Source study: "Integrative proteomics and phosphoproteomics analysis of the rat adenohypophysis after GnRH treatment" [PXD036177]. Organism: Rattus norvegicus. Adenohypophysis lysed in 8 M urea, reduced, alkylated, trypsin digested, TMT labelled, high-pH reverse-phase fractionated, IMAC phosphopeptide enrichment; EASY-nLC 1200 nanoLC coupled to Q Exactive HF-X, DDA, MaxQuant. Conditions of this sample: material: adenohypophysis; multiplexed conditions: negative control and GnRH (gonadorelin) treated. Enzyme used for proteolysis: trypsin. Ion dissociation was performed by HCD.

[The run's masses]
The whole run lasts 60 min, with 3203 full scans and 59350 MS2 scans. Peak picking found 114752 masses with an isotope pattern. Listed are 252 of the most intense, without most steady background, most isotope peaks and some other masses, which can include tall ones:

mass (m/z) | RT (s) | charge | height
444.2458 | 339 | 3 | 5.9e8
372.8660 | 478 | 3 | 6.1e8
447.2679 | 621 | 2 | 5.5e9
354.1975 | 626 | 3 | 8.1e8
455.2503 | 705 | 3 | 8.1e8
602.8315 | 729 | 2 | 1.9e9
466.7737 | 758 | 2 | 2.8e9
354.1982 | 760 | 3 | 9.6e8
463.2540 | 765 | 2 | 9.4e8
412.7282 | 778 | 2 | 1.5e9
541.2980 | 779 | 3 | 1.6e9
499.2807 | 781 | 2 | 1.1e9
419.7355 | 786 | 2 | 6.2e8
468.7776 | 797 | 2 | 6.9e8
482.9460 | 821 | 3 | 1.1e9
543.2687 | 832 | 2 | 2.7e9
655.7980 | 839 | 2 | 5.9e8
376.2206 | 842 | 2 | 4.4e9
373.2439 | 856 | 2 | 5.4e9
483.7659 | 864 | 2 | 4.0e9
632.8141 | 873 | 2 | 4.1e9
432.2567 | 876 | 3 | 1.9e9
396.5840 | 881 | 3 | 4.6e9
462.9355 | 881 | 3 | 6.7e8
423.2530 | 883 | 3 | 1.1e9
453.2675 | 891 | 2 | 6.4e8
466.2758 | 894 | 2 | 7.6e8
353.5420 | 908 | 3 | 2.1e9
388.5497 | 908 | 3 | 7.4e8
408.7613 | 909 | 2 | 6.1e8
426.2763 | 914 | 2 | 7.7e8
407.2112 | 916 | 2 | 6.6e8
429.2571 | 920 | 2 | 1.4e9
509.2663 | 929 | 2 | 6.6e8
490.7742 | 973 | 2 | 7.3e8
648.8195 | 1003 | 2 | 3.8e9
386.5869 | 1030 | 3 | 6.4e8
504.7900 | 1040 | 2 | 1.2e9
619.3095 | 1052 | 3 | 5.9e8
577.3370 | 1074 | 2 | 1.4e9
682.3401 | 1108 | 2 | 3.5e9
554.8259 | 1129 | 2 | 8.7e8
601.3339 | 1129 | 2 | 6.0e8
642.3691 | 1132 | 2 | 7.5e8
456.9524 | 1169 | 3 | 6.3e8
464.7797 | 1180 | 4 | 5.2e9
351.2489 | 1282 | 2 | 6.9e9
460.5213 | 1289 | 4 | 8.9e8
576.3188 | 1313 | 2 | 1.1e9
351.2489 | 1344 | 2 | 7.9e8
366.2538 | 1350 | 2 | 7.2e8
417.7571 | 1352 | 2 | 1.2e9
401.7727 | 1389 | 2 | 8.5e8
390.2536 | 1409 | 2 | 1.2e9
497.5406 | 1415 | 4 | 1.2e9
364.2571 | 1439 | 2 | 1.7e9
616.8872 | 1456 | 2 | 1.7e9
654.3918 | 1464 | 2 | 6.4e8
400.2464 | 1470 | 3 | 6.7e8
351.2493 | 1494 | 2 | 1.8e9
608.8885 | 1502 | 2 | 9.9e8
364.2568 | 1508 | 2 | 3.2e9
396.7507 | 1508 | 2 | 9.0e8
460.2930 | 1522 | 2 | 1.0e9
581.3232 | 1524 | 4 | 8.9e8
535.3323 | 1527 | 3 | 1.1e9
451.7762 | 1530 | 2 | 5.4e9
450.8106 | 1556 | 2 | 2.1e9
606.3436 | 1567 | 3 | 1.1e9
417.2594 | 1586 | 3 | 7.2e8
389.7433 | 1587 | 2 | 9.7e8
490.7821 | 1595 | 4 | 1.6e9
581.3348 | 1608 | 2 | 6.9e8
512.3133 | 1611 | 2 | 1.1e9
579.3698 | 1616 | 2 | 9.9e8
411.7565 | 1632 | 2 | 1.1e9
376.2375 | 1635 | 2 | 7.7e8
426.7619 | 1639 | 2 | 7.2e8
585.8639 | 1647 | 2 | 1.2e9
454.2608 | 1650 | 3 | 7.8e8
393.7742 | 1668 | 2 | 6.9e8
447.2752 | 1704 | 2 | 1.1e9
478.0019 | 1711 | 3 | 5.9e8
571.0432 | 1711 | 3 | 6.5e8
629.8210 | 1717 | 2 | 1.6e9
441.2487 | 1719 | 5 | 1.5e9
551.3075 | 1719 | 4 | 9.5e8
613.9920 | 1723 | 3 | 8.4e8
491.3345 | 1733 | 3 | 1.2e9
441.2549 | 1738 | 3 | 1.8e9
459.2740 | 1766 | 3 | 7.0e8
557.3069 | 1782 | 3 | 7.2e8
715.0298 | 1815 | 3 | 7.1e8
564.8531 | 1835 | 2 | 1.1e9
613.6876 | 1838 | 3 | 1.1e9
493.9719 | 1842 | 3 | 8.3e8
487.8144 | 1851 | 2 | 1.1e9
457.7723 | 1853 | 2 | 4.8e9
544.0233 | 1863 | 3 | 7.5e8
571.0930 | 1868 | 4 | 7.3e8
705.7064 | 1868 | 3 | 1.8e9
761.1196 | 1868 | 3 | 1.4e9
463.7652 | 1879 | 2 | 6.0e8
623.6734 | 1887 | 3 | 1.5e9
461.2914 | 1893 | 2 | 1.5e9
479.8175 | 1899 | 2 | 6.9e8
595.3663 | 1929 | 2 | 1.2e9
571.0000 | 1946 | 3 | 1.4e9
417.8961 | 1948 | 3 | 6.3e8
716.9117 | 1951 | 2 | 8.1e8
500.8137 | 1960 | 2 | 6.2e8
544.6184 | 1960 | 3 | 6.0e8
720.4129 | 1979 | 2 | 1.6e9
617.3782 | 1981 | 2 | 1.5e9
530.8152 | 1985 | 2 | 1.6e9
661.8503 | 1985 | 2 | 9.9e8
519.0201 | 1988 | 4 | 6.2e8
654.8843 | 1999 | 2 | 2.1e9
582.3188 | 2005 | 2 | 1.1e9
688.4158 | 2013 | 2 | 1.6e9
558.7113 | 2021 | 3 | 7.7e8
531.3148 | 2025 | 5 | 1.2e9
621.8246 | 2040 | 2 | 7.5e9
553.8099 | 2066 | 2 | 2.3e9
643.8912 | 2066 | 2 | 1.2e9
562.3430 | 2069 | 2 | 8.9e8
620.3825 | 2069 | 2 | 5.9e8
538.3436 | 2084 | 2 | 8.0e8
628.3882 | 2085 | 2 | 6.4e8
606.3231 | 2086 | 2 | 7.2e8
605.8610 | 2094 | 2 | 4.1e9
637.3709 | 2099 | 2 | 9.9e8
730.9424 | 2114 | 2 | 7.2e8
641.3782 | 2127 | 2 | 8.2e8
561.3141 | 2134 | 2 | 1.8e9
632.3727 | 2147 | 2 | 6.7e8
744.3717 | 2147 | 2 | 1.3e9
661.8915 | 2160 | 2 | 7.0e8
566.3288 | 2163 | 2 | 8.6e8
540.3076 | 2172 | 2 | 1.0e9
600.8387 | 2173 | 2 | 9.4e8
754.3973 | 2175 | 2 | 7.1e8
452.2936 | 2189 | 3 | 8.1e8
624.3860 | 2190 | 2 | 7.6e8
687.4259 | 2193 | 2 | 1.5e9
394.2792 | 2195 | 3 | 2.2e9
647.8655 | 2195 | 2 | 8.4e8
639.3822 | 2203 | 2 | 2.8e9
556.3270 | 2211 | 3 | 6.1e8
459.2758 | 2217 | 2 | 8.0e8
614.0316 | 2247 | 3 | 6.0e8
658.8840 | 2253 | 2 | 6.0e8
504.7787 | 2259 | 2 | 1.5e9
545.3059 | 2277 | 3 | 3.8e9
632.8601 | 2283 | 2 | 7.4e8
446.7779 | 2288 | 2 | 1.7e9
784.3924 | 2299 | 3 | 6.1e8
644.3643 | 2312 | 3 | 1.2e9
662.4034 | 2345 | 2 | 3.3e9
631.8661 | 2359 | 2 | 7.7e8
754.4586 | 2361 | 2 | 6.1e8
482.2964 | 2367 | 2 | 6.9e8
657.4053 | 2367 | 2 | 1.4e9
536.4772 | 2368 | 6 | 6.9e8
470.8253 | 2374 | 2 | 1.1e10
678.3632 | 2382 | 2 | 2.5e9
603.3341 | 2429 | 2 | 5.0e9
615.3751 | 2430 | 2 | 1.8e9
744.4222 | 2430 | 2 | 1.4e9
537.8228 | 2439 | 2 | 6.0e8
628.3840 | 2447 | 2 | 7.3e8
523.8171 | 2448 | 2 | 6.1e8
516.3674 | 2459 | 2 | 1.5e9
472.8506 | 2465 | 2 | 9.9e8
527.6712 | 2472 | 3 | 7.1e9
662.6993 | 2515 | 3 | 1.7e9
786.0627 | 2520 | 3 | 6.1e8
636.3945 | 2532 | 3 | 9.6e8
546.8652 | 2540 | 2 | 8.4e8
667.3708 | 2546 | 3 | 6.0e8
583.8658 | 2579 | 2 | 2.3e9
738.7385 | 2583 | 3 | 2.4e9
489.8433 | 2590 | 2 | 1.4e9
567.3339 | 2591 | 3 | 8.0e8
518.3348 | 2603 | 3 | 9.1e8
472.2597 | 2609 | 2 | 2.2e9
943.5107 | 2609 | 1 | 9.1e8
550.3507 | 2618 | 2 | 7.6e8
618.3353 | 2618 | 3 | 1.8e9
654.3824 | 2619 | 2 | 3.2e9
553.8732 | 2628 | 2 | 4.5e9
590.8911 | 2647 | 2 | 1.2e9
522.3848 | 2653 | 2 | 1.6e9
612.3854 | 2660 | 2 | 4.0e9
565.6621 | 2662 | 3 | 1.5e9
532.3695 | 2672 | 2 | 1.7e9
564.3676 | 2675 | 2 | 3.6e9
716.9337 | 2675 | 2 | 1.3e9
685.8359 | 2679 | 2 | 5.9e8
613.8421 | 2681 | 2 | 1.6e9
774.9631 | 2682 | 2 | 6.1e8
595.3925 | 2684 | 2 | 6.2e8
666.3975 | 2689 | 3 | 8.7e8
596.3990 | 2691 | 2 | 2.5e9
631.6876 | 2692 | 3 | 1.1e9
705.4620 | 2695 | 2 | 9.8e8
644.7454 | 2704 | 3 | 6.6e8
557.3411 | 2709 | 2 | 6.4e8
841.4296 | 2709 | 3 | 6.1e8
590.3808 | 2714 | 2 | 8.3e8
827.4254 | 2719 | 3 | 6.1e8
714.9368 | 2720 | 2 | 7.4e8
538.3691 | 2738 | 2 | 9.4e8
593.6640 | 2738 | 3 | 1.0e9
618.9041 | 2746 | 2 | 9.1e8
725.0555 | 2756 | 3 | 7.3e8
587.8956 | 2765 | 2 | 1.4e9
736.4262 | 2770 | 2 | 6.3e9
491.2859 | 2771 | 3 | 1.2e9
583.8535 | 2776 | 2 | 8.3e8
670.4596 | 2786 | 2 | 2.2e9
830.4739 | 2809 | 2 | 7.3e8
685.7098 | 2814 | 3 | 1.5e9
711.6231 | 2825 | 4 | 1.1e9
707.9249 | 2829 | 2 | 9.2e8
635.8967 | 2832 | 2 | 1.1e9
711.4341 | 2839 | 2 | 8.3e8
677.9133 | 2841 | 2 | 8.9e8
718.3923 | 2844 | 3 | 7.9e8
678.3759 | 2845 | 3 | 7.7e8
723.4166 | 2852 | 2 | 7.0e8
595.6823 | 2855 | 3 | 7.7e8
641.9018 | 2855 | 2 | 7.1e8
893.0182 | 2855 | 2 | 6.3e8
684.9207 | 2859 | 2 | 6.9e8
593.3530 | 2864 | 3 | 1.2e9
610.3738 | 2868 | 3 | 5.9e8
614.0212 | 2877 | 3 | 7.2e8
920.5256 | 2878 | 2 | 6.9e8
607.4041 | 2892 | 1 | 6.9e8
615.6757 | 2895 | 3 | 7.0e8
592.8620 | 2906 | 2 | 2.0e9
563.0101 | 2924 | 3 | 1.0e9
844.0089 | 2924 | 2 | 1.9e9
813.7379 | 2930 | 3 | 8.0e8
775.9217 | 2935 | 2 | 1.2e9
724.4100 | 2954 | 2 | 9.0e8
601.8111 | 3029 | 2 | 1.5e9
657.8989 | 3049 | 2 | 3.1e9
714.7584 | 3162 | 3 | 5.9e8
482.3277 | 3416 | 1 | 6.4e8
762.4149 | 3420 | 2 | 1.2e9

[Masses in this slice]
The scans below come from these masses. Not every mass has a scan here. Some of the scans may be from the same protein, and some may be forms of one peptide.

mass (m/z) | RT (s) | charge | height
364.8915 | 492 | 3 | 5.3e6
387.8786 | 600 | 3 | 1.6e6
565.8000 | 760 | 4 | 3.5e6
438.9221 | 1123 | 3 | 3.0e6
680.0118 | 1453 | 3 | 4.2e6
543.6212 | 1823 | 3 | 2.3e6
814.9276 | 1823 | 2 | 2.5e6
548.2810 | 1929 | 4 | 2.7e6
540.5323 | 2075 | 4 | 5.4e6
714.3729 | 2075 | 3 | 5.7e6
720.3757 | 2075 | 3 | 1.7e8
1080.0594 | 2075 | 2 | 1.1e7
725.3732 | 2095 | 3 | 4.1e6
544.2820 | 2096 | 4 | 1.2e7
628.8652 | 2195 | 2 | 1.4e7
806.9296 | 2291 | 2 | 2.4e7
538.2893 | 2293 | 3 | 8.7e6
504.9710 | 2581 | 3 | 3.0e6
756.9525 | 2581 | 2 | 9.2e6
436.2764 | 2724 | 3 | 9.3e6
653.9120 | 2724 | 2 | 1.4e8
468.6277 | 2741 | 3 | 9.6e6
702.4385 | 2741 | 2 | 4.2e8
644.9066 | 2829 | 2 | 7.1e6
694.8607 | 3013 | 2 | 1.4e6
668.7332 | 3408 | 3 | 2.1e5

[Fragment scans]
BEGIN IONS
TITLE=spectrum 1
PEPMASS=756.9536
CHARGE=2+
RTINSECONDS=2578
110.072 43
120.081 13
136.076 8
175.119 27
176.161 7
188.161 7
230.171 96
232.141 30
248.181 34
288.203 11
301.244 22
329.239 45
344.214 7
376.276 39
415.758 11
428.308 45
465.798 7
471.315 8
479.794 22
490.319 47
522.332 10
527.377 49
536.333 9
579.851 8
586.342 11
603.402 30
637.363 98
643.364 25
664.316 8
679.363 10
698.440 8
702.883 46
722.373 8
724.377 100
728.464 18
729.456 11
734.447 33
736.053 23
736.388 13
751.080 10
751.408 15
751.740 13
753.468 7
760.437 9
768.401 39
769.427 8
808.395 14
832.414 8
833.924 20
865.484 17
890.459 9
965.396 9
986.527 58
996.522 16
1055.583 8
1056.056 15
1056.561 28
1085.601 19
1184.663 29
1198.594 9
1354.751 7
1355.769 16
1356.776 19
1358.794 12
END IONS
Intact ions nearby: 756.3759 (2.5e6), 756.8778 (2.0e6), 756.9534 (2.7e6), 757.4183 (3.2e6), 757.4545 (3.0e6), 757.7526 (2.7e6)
Peptide: [TMT6plex]-VVVPELSAGVASR - 0.90
Fragment matches: 230.171 = tag ion; 986.527 = y10; 527.377 = b3; 428.308 = b2; 329.239 = b1; 1184.663 = y12; 175.119 = y1; 301.244 = a1; 1085.601 = y11; 760.437 = y8; 753.468 = b5
Likely also present: [TMT6plex]-NK[TMT6plex]EQLSDMMMINK[TMT6plex] (3+), giving 376.276 = y1; 490.319 = y2; 603.402 = y3; 734.447 = y4; 865.484 = y5; 996.522 = y6

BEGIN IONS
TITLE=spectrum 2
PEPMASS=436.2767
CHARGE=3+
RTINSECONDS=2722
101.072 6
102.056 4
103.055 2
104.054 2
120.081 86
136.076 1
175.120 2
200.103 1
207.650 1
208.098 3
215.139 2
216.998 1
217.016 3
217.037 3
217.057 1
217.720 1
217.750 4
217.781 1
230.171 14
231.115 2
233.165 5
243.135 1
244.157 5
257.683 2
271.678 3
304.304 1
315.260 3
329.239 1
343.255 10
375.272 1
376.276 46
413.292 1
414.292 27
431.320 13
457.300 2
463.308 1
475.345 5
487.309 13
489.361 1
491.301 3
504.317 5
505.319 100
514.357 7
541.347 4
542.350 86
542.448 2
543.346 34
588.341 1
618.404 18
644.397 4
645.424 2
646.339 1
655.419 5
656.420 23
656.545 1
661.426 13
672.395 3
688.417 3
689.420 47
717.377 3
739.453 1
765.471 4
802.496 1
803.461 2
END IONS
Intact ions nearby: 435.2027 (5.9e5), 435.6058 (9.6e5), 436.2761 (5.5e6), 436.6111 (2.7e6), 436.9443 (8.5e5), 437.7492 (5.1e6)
Peptide: [TMT6plex]-LAQFIEK[TMT6plex] - 0.99
Fragment matches: 505.319 = y2; 120.081 = imm. F; 542.350 = b3; 689.420 = b4; 376.276 = y1; 414.292 = b2; 618.404 = y3; 230.171 = tag ion; 487.309 = y2-H2O; 661.426 = a4; 343.255 = b1; 514.357 = a3; 101.072 = imm. Q; 244.157 = y2-H2O²⁺; 102.056 = imm. E; 765.471 = y4; 672.395 = b4-NH3; 315.260 = a1; 215.139 = internal IE-CO; 802.496 = b5; 200.103 = internal AQ; 243.135 = internal IE

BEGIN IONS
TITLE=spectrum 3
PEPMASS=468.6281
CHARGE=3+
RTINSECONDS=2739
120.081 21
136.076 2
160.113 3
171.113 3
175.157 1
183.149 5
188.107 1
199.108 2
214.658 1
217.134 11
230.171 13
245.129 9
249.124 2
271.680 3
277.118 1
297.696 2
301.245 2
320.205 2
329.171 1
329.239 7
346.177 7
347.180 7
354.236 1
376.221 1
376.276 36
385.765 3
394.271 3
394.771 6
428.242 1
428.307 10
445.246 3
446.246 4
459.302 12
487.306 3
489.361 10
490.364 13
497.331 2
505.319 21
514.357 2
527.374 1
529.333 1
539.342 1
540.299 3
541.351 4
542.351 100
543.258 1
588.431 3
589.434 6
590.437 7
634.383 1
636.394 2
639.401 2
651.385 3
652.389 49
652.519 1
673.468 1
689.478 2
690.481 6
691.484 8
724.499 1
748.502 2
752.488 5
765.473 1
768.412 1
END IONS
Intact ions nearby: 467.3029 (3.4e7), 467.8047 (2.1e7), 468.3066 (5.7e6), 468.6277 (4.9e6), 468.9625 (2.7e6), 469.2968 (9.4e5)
Peptide: [TMT6plex]-VVNPLFEK[TMT6plex] - 0.99
Fragment matches: 542.351 = b3; 652.389 = y3; 376.276 = y1; 505.319 = y2; 120.081 = imm. F; 230.171 = tag ion; 428.307 = b2; 329.239 = b1; 752.488 = b5; 487.306 = y2-H2O; 249.124 = internal FE-CO; 514.357 = a3; 639.401 = b4; 301.245 = a1; 765.473 = y4; 634.383 = y3-H2O; 277.118 = internal FE

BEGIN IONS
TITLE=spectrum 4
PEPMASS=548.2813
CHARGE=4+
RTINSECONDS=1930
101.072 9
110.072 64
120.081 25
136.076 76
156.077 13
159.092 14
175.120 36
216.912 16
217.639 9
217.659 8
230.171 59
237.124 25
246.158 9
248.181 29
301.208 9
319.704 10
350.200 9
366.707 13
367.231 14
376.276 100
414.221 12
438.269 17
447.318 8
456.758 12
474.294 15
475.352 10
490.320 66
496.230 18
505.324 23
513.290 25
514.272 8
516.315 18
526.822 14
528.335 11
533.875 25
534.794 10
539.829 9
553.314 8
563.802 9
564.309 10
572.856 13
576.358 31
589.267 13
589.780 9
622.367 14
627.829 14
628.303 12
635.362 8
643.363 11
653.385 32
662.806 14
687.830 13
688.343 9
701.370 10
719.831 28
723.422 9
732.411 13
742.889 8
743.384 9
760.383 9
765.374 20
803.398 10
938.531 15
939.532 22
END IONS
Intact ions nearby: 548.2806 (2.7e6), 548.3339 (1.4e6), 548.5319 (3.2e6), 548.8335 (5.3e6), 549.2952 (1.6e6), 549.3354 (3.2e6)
Peptide: [TMT6plex]-M[Oxidation]NHHPEWFNVYNK[TMT6plex] - 0.99
Fragment matches: 376.276 = y1; 136.076 = imm. Y; 490.320 = y2; 110.072 = imm. H; 230.171 = tag ion; 653.385 = y3; 719.831 = b9²⁺; 120.081 = imm. F; 765.374 = b4; 496.230 = b6²⁺; 159.092 = imm. W; 662.806 = b8²⁺; 589.267 = b7²⁺; 628.303 = b3; 701.370 = b4-CH4SO; 564.309 = b3-CH4SO

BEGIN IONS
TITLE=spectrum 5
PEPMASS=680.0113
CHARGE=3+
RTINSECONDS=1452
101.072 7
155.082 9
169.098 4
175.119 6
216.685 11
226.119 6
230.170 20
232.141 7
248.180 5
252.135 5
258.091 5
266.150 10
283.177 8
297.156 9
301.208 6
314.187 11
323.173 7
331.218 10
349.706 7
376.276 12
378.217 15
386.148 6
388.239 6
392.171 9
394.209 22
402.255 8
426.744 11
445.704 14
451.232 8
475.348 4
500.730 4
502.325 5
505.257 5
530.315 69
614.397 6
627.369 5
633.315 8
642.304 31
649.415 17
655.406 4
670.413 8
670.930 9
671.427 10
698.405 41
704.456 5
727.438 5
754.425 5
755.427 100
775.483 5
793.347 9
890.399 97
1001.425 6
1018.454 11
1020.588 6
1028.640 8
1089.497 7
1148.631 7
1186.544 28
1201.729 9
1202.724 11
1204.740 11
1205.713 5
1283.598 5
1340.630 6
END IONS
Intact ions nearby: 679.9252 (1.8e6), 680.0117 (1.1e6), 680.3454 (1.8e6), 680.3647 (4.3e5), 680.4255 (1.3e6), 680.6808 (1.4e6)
Peptide: [TMT6plex]-ATQPAGPPAQPC[Carbamidomethyl]QLC[Carbamidomethyl]GR - 0.99
Fragment matches: 755.427 = b6; 890.399 = y7; 530.315 = b3; 698.405 = b5; 642.304 = y11²⁺; 1186.544 = y10; 394.209 = internal PPAQ; 230.170 = tag ion; 445.704 = y7²⁺; 1018.454 = y8; 266.150 = internal PPA; 297.156 = internal QPA; 392.171 = y3; 793.347 = y6; 155.082 = internal GP; 670.413 = a5; 633.315 = y5; 402.255 = b2; 1148.631 = b10; 1089.497 = y9; 232.141 = y2; 323.173 = internal PAGP; 101.072 = imm. Q; 386.148 = internal QPC[Carbamidomethyl]; 175.119 = y1; 1340.630 = y12; 226.119 = internal QP; 301.208 = b1; 1001.425 = y8-NH3; 1283.598 = y11; 258.091 = internal PC[Carbamidomethyl]; 505.257 = y4; 502.325 = a3; 627.369 = b4; 252.135 = internal GPP; 169.098 = internal PA

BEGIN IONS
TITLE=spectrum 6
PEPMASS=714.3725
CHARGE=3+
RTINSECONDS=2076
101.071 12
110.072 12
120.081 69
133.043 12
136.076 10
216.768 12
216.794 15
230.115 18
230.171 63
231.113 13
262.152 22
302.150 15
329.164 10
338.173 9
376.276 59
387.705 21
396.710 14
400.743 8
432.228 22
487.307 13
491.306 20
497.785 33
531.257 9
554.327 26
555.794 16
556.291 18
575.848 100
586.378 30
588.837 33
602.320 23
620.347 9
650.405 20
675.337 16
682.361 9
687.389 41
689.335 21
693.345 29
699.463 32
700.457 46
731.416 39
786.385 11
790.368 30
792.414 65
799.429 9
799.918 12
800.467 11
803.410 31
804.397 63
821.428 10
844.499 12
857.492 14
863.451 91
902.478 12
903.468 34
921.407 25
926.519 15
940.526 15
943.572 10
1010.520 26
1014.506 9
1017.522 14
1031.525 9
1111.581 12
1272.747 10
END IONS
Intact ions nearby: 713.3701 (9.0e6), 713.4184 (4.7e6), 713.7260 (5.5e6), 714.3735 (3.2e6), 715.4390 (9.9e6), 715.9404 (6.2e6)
Peptide: [TMT6plex]-TC[Carbamidomethyl]TTVAFTQVNS[Dehydrated]EDK[TMT6plex] - 0.85
Fragment matches: 863.451 = b6; 120.081 = imm. F; 792.414 = b5; 230.171 = tag ion; 376.276 = y1; 803.410 = y5; 693.345 = b4; 1010.520 = b7; 491.306 = y2; 133.043 = imm. C(cam); 101.071 = imm. Q; 902.478 = y6; 786.385 = y5-NH3; 620.347 = y3

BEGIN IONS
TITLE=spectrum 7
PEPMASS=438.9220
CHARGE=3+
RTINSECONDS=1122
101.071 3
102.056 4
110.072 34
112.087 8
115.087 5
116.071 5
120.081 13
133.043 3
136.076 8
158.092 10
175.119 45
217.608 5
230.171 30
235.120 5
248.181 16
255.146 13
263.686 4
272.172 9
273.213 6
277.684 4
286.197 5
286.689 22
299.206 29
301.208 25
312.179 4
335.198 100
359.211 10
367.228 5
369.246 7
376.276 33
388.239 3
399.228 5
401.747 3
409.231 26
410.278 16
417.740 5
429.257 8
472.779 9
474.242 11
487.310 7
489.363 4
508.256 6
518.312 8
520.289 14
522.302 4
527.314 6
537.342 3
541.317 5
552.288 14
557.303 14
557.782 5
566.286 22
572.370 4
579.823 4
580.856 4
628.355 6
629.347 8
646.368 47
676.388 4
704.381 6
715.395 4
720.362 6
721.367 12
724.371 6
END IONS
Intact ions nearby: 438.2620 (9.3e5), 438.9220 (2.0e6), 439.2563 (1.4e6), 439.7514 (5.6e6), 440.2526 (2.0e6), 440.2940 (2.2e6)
Peptide: [TMT6plex]-RPAN[Deamidated]QFVPR - 0.98
Fragment matches: 335.198 = b4²⁺; 646.368 = y5; 175.119 = y1; 230.171 = tag ion; 120.081 = imm. F; 255.146 = y2-NH3; 158.092 = y1-NH3; 272.172 = y2; 518.312 = y4; 112.087 = imm. R-NH3; 629.347 = y5-NH3; 399.228 = b5²⁺; 277.684 = b3²⁺; 522.302 = b7²⁺; 101.071 = imm. Q

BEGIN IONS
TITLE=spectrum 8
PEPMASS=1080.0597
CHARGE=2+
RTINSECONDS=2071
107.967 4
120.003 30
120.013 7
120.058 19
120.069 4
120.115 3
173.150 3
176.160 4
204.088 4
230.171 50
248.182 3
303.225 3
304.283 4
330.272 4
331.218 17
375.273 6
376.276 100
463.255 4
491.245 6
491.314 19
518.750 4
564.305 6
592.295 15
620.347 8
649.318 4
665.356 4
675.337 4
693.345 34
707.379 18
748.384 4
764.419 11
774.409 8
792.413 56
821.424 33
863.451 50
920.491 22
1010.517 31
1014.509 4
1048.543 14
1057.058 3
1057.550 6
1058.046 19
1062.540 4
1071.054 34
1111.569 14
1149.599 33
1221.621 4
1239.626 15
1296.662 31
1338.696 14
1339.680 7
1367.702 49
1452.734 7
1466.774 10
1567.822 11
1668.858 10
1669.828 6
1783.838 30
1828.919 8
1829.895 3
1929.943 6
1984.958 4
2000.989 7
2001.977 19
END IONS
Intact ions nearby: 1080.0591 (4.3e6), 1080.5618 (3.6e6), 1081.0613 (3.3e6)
Compared with scan 6, the neutral mass is about 18.01 Da heavier. Recurring here: that scan's b4, b5, b6, b7, y1 and y3. Shifted by that mass: that scan's y5 to 821.424, y6 to 920.491.
Peptide: [TMT6plex]-TC[Carbamidomethyl]TTVAFTQVNSEDK[TMT6plex] - 0.99
Fragment matches: 376.276 = y1; 792.413 = b5; 863.451 = b6; 230.171 = tag ion; 1367.702 = y10; 693.345 = b4; 1071.054 = parent-H2O²⁺; 821.424 = y5; 1149.599 = y8; 1010.517 = b7; 1296.662 = y9; 1783.838 = b14; 920.491 = y6; 707.379 = y4; 331.218 = b1; 1239.626 = b9; 592.295 = b3; 1111.569 = b8; 1048.543 = y7; 1338.696 = b10; 1567.822 = y12; 764.419 = a5; 1466.774 = y11; 1668.858 = y13; 620.347 = y3; 774.409 = b5-H2O; 1452.734 = b11; 491.245 = b2; 564.305 = a3; 463.255 = a2; 1221.621 = b9-H2O; 675.337 = b4-H2O; 303.225 = a1

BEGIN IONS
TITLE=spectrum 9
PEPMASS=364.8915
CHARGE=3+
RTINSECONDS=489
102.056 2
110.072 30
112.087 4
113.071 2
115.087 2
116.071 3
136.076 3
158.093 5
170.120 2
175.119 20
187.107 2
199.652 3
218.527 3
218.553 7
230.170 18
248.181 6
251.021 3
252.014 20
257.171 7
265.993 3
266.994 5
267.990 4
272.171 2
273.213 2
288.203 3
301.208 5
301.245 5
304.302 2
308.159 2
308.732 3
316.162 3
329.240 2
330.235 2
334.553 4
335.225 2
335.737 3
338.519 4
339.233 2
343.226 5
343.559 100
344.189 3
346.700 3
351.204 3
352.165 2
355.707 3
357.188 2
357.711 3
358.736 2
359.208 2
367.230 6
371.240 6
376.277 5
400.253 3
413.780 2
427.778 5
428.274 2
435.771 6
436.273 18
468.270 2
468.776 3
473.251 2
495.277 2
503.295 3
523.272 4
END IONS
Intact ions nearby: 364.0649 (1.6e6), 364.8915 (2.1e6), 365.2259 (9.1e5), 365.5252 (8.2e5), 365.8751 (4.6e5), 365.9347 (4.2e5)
Peptide: no confident match

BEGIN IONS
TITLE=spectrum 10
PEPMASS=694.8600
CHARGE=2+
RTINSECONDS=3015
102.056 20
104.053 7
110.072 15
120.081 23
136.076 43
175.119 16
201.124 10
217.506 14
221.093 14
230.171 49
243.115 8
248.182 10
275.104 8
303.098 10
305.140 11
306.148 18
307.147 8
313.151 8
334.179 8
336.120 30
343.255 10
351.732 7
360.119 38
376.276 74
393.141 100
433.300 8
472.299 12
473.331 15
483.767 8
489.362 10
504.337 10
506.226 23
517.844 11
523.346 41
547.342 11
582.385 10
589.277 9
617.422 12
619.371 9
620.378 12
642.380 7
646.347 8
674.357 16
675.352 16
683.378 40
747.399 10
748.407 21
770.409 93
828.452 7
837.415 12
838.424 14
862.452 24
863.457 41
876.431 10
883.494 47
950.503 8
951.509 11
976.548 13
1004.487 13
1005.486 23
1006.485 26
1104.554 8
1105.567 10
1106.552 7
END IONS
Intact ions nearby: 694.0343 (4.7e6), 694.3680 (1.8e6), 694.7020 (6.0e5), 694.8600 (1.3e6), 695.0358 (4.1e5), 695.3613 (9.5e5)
Peptide: not identified

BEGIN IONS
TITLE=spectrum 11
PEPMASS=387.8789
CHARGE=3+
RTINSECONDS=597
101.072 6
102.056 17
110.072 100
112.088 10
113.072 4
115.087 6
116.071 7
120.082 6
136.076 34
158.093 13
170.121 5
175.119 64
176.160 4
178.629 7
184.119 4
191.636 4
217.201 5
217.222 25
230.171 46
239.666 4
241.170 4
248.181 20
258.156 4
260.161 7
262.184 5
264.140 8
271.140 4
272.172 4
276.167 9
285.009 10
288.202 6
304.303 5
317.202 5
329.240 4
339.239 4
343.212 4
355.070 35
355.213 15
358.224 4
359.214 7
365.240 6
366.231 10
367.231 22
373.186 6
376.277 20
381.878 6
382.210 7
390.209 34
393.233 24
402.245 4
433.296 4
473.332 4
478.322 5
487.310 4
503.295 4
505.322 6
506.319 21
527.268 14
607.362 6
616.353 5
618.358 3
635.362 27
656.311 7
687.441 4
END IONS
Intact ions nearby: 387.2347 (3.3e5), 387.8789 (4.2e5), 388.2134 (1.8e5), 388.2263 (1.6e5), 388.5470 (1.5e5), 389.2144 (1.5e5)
Peptide: [TMT6plex]-YIEHNTR - 0.99
Fragment matches: 110.072 = imm. H; 175.119 = y1; 230.171 = tag ion; 136.076 = imm. Y; 390.209 = y3; 635.362 = b3; 393.233 = b1; 506.319 = b2; 102.056 = imm. E; 527.268 = y4; 158.093 = y1-NH3; 112.088 = imm. R-NH3; 276.167 = y2; 264.140 = y4²⁺; 656.311 = y5; 382.210 = parent-H2O³⁺ isotope; 607.362 = a3; 365.240 = a1; 373.186 = y3-NH3; 381.878 = parent-H2O³⁺; 478.322 = a2; 258.156 = y2-H2O

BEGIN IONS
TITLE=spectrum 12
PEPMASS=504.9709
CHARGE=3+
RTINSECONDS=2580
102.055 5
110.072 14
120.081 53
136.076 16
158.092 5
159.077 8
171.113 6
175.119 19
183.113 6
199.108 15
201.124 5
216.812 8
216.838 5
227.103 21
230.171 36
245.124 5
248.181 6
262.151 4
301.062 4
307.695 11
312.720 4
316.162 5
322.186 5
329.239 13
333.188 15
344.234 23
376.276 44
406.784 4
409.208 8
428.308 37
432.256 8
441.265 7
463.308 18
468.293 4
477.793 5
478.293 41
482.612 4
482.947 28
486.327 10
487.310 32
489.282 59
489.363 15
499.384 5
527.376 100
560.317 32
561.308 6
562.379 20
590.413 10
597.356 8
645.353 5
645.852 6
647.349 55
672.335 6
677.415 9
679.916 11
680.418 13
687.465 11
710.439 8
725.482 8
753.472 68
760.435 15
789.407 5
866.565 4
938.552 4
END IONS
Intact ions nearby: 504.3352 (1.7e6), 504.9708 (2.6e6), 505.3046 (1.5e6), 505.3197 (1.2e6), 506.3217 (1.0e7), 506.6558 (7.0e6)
Same neutral mass as scan 1, in a different charge state and at about the same time. Recurring here: scan 1's b1, b2, b3, b5, y1 and y8.
Peptide: [TMT6plex]-VVVPELSAGVASR - 0.99
Fragment matches: 527.376 = b3; 753.472 = b5; 489.282 = y5; 647.349 = y7; 428.308 = b2; 230.171 = tag ion; 560.317 = y6; 227.103 = internal PE; 175.119 = y1; 199.108 = internal PE-CO; 760.435 = y8; 333.188 = y3; 329.239 = b1; 159.077 = internal SA; 725.482 = a5; 432.256 = y4; 183.113 = internal LS-H2O; 171.113 = internal VA; 316.162 = y3-NH3; 158.092 = y1-NH3; 201.124 = internal LS; 499.384 = a3; 245.124 = y2-NH3; 102.055 = imm. E; 262.151 = y2; 866.565 = b6

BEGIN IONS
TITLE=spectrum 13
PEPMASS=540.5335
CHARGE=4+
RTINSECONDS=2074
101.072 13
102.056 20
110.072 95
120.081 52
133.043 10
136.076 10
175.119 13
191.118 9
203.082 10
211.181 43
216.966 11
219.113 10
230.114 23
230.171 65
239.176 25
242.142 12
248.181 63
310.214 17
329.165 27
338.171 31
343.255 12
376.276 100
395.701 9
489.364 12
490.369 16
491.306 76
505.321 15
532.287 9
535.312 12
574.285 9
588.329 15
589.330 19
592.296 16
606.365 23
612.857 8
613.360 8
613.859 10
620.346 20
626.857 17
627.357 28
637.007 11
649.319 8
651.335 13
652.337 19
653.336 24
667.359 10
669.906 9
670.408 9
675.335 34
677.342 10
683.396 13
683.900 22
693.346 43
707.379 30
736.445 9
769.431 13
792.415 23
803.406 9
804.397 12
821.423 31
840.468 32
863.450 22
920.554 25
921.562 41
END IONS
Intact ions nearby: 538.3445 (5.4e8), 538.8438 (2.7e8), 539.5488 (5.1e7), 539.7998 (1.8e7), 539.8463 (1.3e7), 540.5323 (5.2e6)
The same neutral mass as scan 8, in a different charge state and at about the same time. Recurring here: that scan's b3, b4, b5, b6, y1, y3, y4 and y5.
Peptide: [TMT6plex]-TC[Carbamidomethyl]TTVAFTQVNSEDK[TMT6plex] - 0.99
Fragment matches: 376.276 = y1; 491.306 = y2; 230.171 = tag ion; 120.081 = imm. F; 693.346 = b4; 675.335 = b4-H2O; 821.423 = y5; 707.379 = y4; 792.415 = b5; 863.450 = b6; 102.056 = imm. E; 620.346 = y3; 592.296 = b3; 101.072 = imm. Q; 804.397 = y5-NH3; 133.043 = imm. C(cam); 574.285 = b3-H2O; 803.406 = y5-H2O

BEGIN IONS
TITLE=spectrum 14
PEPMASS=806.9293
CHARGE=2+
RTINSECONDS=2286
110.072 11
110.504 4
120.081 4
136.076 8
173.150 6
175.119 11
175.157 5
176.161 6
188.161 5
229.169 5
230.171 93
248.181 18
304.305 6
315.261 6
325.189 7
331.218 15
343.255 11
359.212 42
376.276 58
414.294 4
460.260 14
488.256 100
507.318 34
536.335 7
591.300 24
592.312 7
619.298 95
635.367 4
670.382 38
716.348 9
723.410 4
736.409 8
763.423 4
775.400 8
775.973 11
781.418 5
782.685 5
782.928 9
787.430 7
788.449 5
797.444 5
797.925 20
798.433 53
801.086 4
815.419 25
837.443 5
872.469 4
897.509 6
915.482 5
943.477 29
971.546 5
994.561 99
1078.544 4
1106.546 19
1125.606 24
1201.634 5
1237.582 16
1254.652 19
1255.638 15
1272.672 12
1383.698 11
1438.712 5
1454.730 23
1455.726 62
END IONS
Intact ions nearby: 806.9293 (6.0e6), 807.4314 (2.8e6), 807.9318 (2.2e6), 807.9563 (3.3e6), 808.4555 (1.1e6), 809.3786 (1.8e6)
Peptide: [TMT6plex]-EEMPVQYMK[TMT6plex] - 0.99
Fragment matches: 488.256 = b2; 994.561 = y6; 619.298 = b3; 230.171 = tag ion; 376.276 = y1; 798.433 = y4; 359.212 = b1; 670.382 = y3; 507.318 = y2; 943.477 = b6; 815.419 = b5; 1125.606 = y7; 591.300 = a3; 797.925 = parent-H2O²⁺; 1106.546 = b7; 1254.652 = y8; 1237.582 = b8; 331.218 = a1; 460.260 = a2; 716.348 = b4; 136.076 = imm. Y; 325.189 = internal PVQ; 897.509 = y5; 781.418 = y4-NH3; 915.482 = a6; 1078.544 = a7

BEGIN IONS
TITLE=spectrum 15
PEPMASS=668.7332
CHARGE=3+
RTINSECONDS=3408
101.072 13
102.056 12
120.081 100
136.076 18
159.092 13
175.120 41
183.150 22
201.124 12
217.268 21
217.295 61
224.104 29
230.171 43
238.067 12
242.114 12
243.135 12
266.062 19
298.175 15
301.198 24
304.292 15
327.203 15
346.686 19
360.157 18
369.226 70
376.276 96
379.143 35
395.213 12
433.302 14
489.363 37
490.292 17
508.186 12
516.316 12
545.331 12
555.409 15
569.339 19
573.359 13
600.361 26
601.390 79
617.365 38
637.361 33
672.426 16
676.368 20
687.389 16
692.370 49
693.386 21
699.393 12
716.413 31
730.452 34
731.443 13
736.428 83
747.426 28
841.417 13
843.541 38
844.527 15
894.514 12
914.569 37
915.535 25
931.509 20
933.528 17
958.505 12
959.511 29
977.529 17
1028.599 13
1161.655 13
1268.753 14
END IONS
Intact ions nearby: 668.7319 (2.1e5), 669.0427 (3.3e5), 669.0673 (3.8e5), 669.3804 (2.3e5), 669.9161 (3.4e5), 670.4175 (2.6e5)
Peptide: [TMT6plex]-M[Oxidation]IFVPGSIALLTVLER - 0.99
Fragment matches: 120.081 = imm. F; 736.428 = b4; 230.171 = tag ion; 175.120 = y1; 617.365 = y5; 843.541 = y7; 914.569 = y8; 730.452 = y6; 637.361 = b3; 224.104 = internal PGS-H2O; 490.292 = b2; 977.529 = b7; 1268.753 = y12; 1161.655 = b9; 573.359 = b3-CH4SO; 242.114 = internal PGS; 516.316 = y4; 102.056 = imm. E

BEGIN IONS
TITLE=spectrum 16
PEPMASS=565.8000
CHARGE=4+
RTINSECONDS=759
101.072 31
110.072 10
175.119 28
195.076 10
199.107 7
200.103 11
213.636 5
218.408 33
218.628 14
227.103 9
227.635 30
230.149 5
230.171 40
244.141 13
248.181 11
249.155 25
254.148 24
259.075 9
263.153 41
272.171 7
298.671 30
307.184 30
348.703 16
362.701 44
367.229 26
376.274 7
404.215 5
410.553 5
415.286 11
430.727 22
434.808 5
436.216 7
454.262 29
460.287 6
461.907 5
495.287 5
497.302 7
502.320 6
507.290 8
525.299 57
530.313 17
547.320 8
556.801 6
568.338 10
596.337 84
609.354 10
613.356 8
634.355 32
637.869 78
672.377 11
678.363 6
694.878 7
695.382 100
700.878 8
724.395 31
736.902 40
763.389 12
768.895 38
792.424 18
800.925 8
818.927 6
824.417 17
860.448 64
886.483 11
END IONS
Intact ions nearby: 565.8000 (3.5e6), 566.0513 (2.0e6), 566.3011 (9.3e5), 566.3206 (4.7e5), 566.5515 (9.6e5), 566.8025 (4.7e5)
Peptide: [TMT6plex]-HSAAQM[Oxidation]N[Deamidated]GK[TMT6plex]PESSSVVR - 0.99
Fragment matches: 695.382 = y11²⁺; 596.337 = b4; 637.869 = y10²⁺; 860.448 = y8; 525.299 = b3; 362.701 = b5²⁺; 263.153 = b3²⁺; 230.171 = tag ion; 736.902 = y12-CH4SO²⁺; 768.895 = y12²⁺; 634.355 = y6; 101.072 = imm. Q; 724.395 = b5; 298.671 = b4²⁺; 227.635 = b2²⁺; 454.262 = b2; 175.119 = y1; 367.229 = b1; 254.148 = b3-H2O²⁺; 430.727 = y8²⁺; 530.313 = internal N[Deamidated]GK[TMT6plex]; 824.417 = y13-NH3²⁺; 218.628 = b2-H2O²⁺; 763.389 = y7; 200.103 = internal AQ; 415.286 = internal GK[TMT6plex]; 568.338 = a4; 609.354 = y9²⁺; 110.072 = imm. H; 227.103 = internal PE; 507.290 = b3-H2O; 700.878 = b9²⁺; 547.320 = y5; 436.216 = b6²⁺; 199.107 = internal PE-CO; 497.302 = a3; 460.287 = y4

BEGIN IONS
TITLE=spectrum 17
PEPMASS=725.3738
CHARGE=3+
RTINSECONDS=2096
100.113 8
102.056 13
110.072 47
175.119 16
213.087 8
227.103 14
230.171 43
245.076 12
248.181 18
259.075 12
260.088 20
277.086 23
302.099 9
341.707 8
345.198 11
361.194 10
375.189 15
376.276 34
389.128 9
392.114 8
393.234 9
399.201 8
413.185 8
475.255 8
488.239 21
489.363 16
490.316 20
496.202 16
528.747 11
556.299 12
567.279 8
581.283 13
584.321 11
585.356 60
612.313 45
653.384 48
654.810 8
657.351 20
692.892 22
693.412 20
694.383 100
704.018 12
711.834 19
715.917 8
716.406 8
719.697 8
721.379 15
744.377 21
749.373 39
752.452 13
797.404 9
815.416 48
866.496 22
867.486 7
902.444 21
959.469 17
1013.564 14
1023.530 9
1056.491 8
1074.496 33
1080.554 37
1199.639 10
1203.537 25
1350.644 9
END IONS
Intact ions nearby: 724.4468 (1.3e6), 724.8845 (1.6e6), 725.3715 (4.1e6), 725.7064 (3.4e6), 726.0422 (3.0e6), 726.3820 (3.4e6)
Relative to scan 4, the neutral mass is about 16.00 Da lighter. The peaks in common include that scan's y1, y2 and y3. Moved by the same mass, divided by the ion's charge: that scan's b3 to 612.313, b4 to 749.373, b6²⁺ to 488.239, b7²⁺ to 581.283, b8²⁺ to 654.810.
Peptide: [TMT6plex]-MNHHPEWFNVYNK[TMT6plex] - 0.99
Fragment matches: 653.384 = y3; 110.072 = imm. H; 612.313 = b3; 230.171 = tag ion; 749.373 = b4; 376.276 = y1; 866.496 = y5; 488.239 = b6²⁺; 490.316 = y2; 711.834 = b9²⁺; 721.379 = a4; 375.189 = b4²⁺; 1013.564 = y6; 102.056 = imm. E; 752.452 = y4; 581.283 = b7²⁺; 584.321 = a3; 1199.639 = y7; 413.185 = internal PEW; 719.697 = parent-NH3³⁺; 654.810 = b8²⁺; 475.255 = b2

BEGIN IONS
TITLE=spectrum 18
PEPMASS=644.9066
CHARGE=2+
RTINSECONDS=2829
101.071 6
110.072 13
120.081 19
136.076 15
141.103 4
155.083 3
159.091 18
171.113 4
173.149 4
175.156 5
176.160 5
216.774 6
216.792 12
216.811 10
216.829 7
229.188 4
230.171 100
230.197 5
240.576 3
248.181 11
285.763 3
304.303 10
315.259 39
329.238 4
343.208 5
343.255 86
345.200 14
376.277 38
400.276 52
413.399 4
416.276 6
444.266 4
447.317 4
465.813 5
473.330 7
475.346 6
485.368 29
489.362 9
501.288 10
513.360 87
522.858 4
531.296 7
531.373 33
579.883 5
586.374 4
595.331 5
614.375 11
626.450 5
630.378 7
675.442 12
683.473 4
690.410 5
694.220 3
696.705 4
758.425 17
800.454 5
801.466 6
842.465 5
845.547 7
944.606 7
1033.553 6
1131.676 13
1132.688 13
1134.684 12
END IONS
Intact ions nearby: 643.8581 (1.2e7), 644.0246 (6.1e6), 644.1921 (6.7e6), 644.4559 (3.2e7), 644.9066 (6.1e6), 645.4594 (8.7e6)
Peptide: [TMT6plex]-DVGIWLK[TMT6plex] - 0.99
Fragment matches: 230.171 = tag ion; 376.277 = y1; 159.091 = imm. W; 345.200 = b1; 675.442 = y3; 614.375 = b4; 501.288 = b3; 489.362 = y2; 944.606 = y6; 845.547 = y5; 416.276 = a2; 800.454 = b5; 444.266 = b2

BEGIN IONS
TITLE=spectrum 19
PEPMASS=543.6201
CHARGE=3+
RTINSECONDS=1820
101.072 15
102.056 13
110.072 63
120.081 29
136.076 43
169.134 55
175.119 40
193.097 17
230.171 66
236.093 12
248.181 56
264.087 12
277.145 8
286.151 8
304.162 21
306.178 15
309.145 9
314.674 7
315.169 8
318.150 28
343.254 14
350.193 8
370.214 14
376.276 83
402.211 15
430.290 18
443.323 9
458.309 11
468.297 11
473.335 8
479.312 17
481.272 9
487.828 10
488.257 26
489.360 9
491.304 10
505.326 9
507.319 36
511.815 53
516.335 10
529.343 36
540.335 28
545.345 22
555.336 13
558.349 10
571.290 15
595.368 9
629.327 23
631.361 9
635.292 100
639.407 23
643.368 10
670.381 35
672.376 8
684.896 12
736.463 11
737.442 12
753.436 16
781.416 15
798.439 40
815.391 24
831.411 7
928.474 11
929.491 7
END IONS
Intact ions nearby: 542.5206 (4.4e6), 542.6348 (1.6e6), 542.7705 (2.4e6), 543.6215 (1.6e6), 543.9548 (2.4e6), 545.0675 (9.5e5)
Compared with scan 14, the neutral mass is about 15.99 Da heavier. The peaks in common include that scan's b2, y1, y2, y3 and y4. Moved by the same mass: scan 14's b3 to 635.292, b5 to 831.411.
Peptide: [TMT6plex]-EEM[Oxidation]PVQYMK[TMT6plex] - 0.99
Fragment matches: 635.292 = b3; 376.276 = y1; 230.171 = tag ion; 136.076 = imm. Y; 798.439 = y4; 507.319 = y2; 670.381 = y3; 488.257 = b2; 781.416 = y4-NH3; 101.072 = imm. Q; 571.290 = b3-CH4SO; 102.056 = imm. E; 831.411 = b5

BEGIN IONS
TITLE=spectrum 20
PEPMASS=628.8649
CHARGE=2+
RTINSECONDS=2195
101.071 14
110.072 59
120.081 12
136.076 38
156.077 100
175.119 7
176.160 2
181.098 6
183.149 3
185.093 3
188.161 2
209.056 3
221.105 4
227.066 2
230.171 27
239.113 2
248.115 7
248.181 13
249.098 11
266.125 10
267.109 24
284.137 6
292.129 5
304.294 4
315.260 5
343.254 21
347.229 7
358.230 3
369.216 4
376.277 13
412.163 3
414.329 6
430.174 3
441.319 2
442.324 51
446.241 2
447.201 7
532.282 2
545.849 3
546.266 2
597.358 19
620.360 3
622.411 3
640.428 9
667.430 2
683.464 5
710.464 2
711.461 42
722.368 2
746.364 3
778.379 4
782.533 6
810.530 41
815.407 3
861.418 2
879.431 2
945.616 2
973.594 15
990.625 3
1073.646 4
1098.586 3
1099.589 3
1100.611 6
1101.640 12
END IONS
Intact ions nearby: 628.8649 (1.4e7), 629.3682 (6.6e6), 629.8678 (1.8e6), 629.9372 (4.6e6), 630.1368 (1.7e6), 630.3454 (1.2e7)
Peptide: [TMT6plex]-LVPTAVYQH - 0.99
Fragment matches: 156.077 = y1; 110.072 = imm. H; 442.324 = b2; 711.461 = b5; 810.530 = b6; 136.076 = imm. Y; 230.171 = tag ion; 267.109 = y2-NH3; 343.254 = b1; 973.594 = b7; 101.071 = imm. Q; 266.125 = y2-H2O; 640.428 = b4; 447.201 = y3; 284.137 = y2; 414.329 = a2; 782.533 = a6; 683.464 = a5; 315.260 = a1; 292.129 = internal YQ; 369.216 = internal VPTA; 815.407 = y7; 622.411 = b4-H2O; 430.174 = y3-NH3; 546.266 = y4

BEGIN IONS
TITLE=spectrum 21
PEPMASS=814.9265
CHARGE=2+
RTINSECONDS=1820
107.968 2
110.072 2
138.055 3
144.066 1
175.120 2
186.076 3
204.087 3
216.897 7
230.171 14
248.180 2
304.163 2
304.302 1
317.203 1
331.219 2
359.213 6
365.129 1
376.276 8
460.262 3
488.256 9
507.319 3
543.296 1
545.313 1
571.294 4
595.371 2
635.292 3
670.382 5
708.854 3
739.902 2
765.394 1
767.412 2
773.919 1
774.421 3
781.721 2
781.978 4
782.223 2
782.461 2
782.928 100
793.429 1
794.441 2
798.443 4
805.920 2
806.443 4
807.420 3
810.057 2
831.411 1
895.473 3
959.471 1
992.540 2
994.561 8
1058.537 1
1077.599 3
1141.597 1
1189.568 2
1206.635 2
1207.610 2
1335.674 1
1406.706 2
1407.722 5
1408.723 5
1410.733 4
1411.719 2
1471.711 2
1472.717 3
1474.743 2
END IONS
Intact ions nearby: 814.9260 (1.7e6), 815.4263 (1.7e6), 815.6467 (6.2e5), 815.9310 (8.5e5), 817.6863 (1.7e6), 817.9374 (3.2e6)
The same neutral mass as scan 19, at another charge and at about the same time. Recurring here: scan 19's b2, b3, b5, y1, y2, y3 and y4.
Peptide: [TMT6plex]-EEM[Oxidation]PVQYMK[TMT6plex] - 0.99
Fragment matches: 782.928 = parent-CH4SO²⁺; 230.171 = tag ion; 488.256 = b2; 994.561 = y6; 376.276 = y1; 359.213 = b1; 670.382 = y3; 571.294 = b3-CH4SO; 798.443 = y4; 635.292 = b3; 507.319 = y2; 460.262 = a2; 1077.599 = y7-CH4SO; 895.473 = b6-CH4SO; 805.920 = parent-H2O²⁺; 767.412 = b5-CH4SO; 331.219 = a1; 1206.635 = y8-CH4SO; 1058.537 = b7-CH4SO; 831.411 = b5; 959.471 = b6; 1141.597 = y7

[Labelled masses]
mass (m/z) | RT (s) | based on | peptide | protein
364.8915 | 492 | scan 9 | no label | -
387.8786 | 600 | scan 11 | [TMT6plex]-YIEHNTR | Phip
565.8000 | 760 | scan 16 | [TMT6plex]-HSAAQM[Oxidation]N[Deamidated]GK[TMT6plex]PESSSVVR | Phip
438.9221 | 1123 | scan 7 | [TMT6plex]-RPAN[Deamidated]QFVPR | Csnk2b
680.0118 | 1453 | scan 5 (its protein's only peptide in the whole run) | [TMT6plex]-ATQPAGPPAQPC[Carbamidomethyl]QLC[Carbamidomethyl]GR | Zfp428 (rests on one peptide)
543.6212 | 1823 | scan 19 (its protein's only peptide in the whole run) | [TMT6plex]-EEM[Oxidation]PVQYMK[TMT6plex] | Hexa (rests on one peptide)
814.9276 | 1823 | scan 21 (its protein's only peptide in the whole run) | [TMT6plex]-EEM[Oxidation]PVQYMK[TMT6plex] | Hexa (rests on one peptide)
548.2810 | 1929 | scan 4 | [TMT6plex]-M[Oxidation]NHHPEWFNVYNK[TMT6plex] | 4a-hydroxytetrahydrobiopterin dehydratase (A6KAP8)
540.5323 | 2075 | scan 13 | [TMT6plex]-TC[Carbamidomethyl]TTVAFTQVNSEDK[TMT6plex] | Rpl7a
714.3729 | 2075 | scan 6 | [TMT6plex]-TC[Carbamidomethyl]TTVAFTQVNS[Dehydrated]EDK[TMT6plex] | Rpl7a
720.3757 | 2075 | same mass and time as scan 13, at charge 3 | [TMT6plex]-TC[Carbamidomethyl]TTVAFTQVNSEDK[TMT6plex] | Rpl7a
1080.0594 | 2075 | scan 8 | [TMT6plex]-TC[Carbamidomethyl]TTVAFTQVNSEDK[TMT6plex] | Rpl7a
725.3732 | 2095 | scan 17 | [TMT6plex]-MNHHPEWFNVYNK[TMT6plex] | 4a-hydroxytetrahydrobiopterin dehydratase (A6KAP8)
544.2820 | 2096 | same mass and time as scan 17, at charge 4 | [TMT6plex]-MNHHPEWFNVYNK[TMT6plex] | 4a-hydroxytetrahydrobiopterin dehydratase (A6KAP8)
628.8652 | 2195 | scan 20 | [TMT6plex]-LVPTAVYQH | Phip
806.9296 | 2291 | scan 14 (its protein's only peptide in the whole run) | [TMT6plex]-EEMPVQYMK[TMT6plex] | Hexa (rests on one peptide)
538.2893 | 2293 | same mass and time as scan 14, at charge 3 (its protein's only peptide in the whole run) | [TMT6plex]-EEMPVQYMK[TMT6plex] | Hexa (rests on one peptide)
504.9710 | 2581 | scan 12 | [TMT6plex]-VVVPELSAGVASR | Phip
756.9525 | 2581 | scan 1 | [TMT6plex]-VVVPELSAGVASR | Phip
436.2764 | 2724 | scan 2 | [TMT6plex]-LAQFIEK[TMT6plex] | 4a-hydroxytetrahydrobiopterin dehydratase (A6KAP8)
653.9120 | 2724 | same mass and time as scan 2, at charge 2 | [TMT6plex]-LAQFIEK[TMT6plex] | 4a-hydroxytetrahydrobiopterin dehydratase (A6KAP8)
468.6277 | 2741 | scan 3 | [TMT6plex]-VVNPLFEK[TMT6plex] | Rpl7a
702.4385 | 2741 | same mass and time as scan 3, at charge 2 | [TMT6plex]-VVNPLFEK[TMT6plex] | Rpl7a
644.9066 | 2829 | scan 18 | [TMT6plex]-DVGIWLK[TMT6plex] | Lemd2
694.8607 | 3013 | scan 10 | no label | -
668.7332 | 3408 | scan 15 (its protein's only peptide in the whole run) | [TMT6plex]-M[Oxidation]IFVPGSIALLTVLER | Hsd17b11 (rests on one peptide)

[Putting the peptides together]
- Scans 1, 11, 12, 16 and 20: 4 peptides of Pleckstrin homology domain interacting protein (Phip, F1M3B3). These scans cover residues 164-172, 723-735, 1230-1236 and 1497-1513 of its 1830 residues.
- Scans 2, 4 and 17: 2 peptides of 4a-hydroxytetrahydrobiopterin dehydratase (rCG_24178, A6KAP8). These scans cover residues 60-72 and 92-98 of its 103 residues.
- Scans 3, 6, 8 and 13: 2 peptides of Large ribosomal subunit protein eL8 (Rpl7a, P62425). These scans cover residues 27-34 and 198-212 of its 266 residues.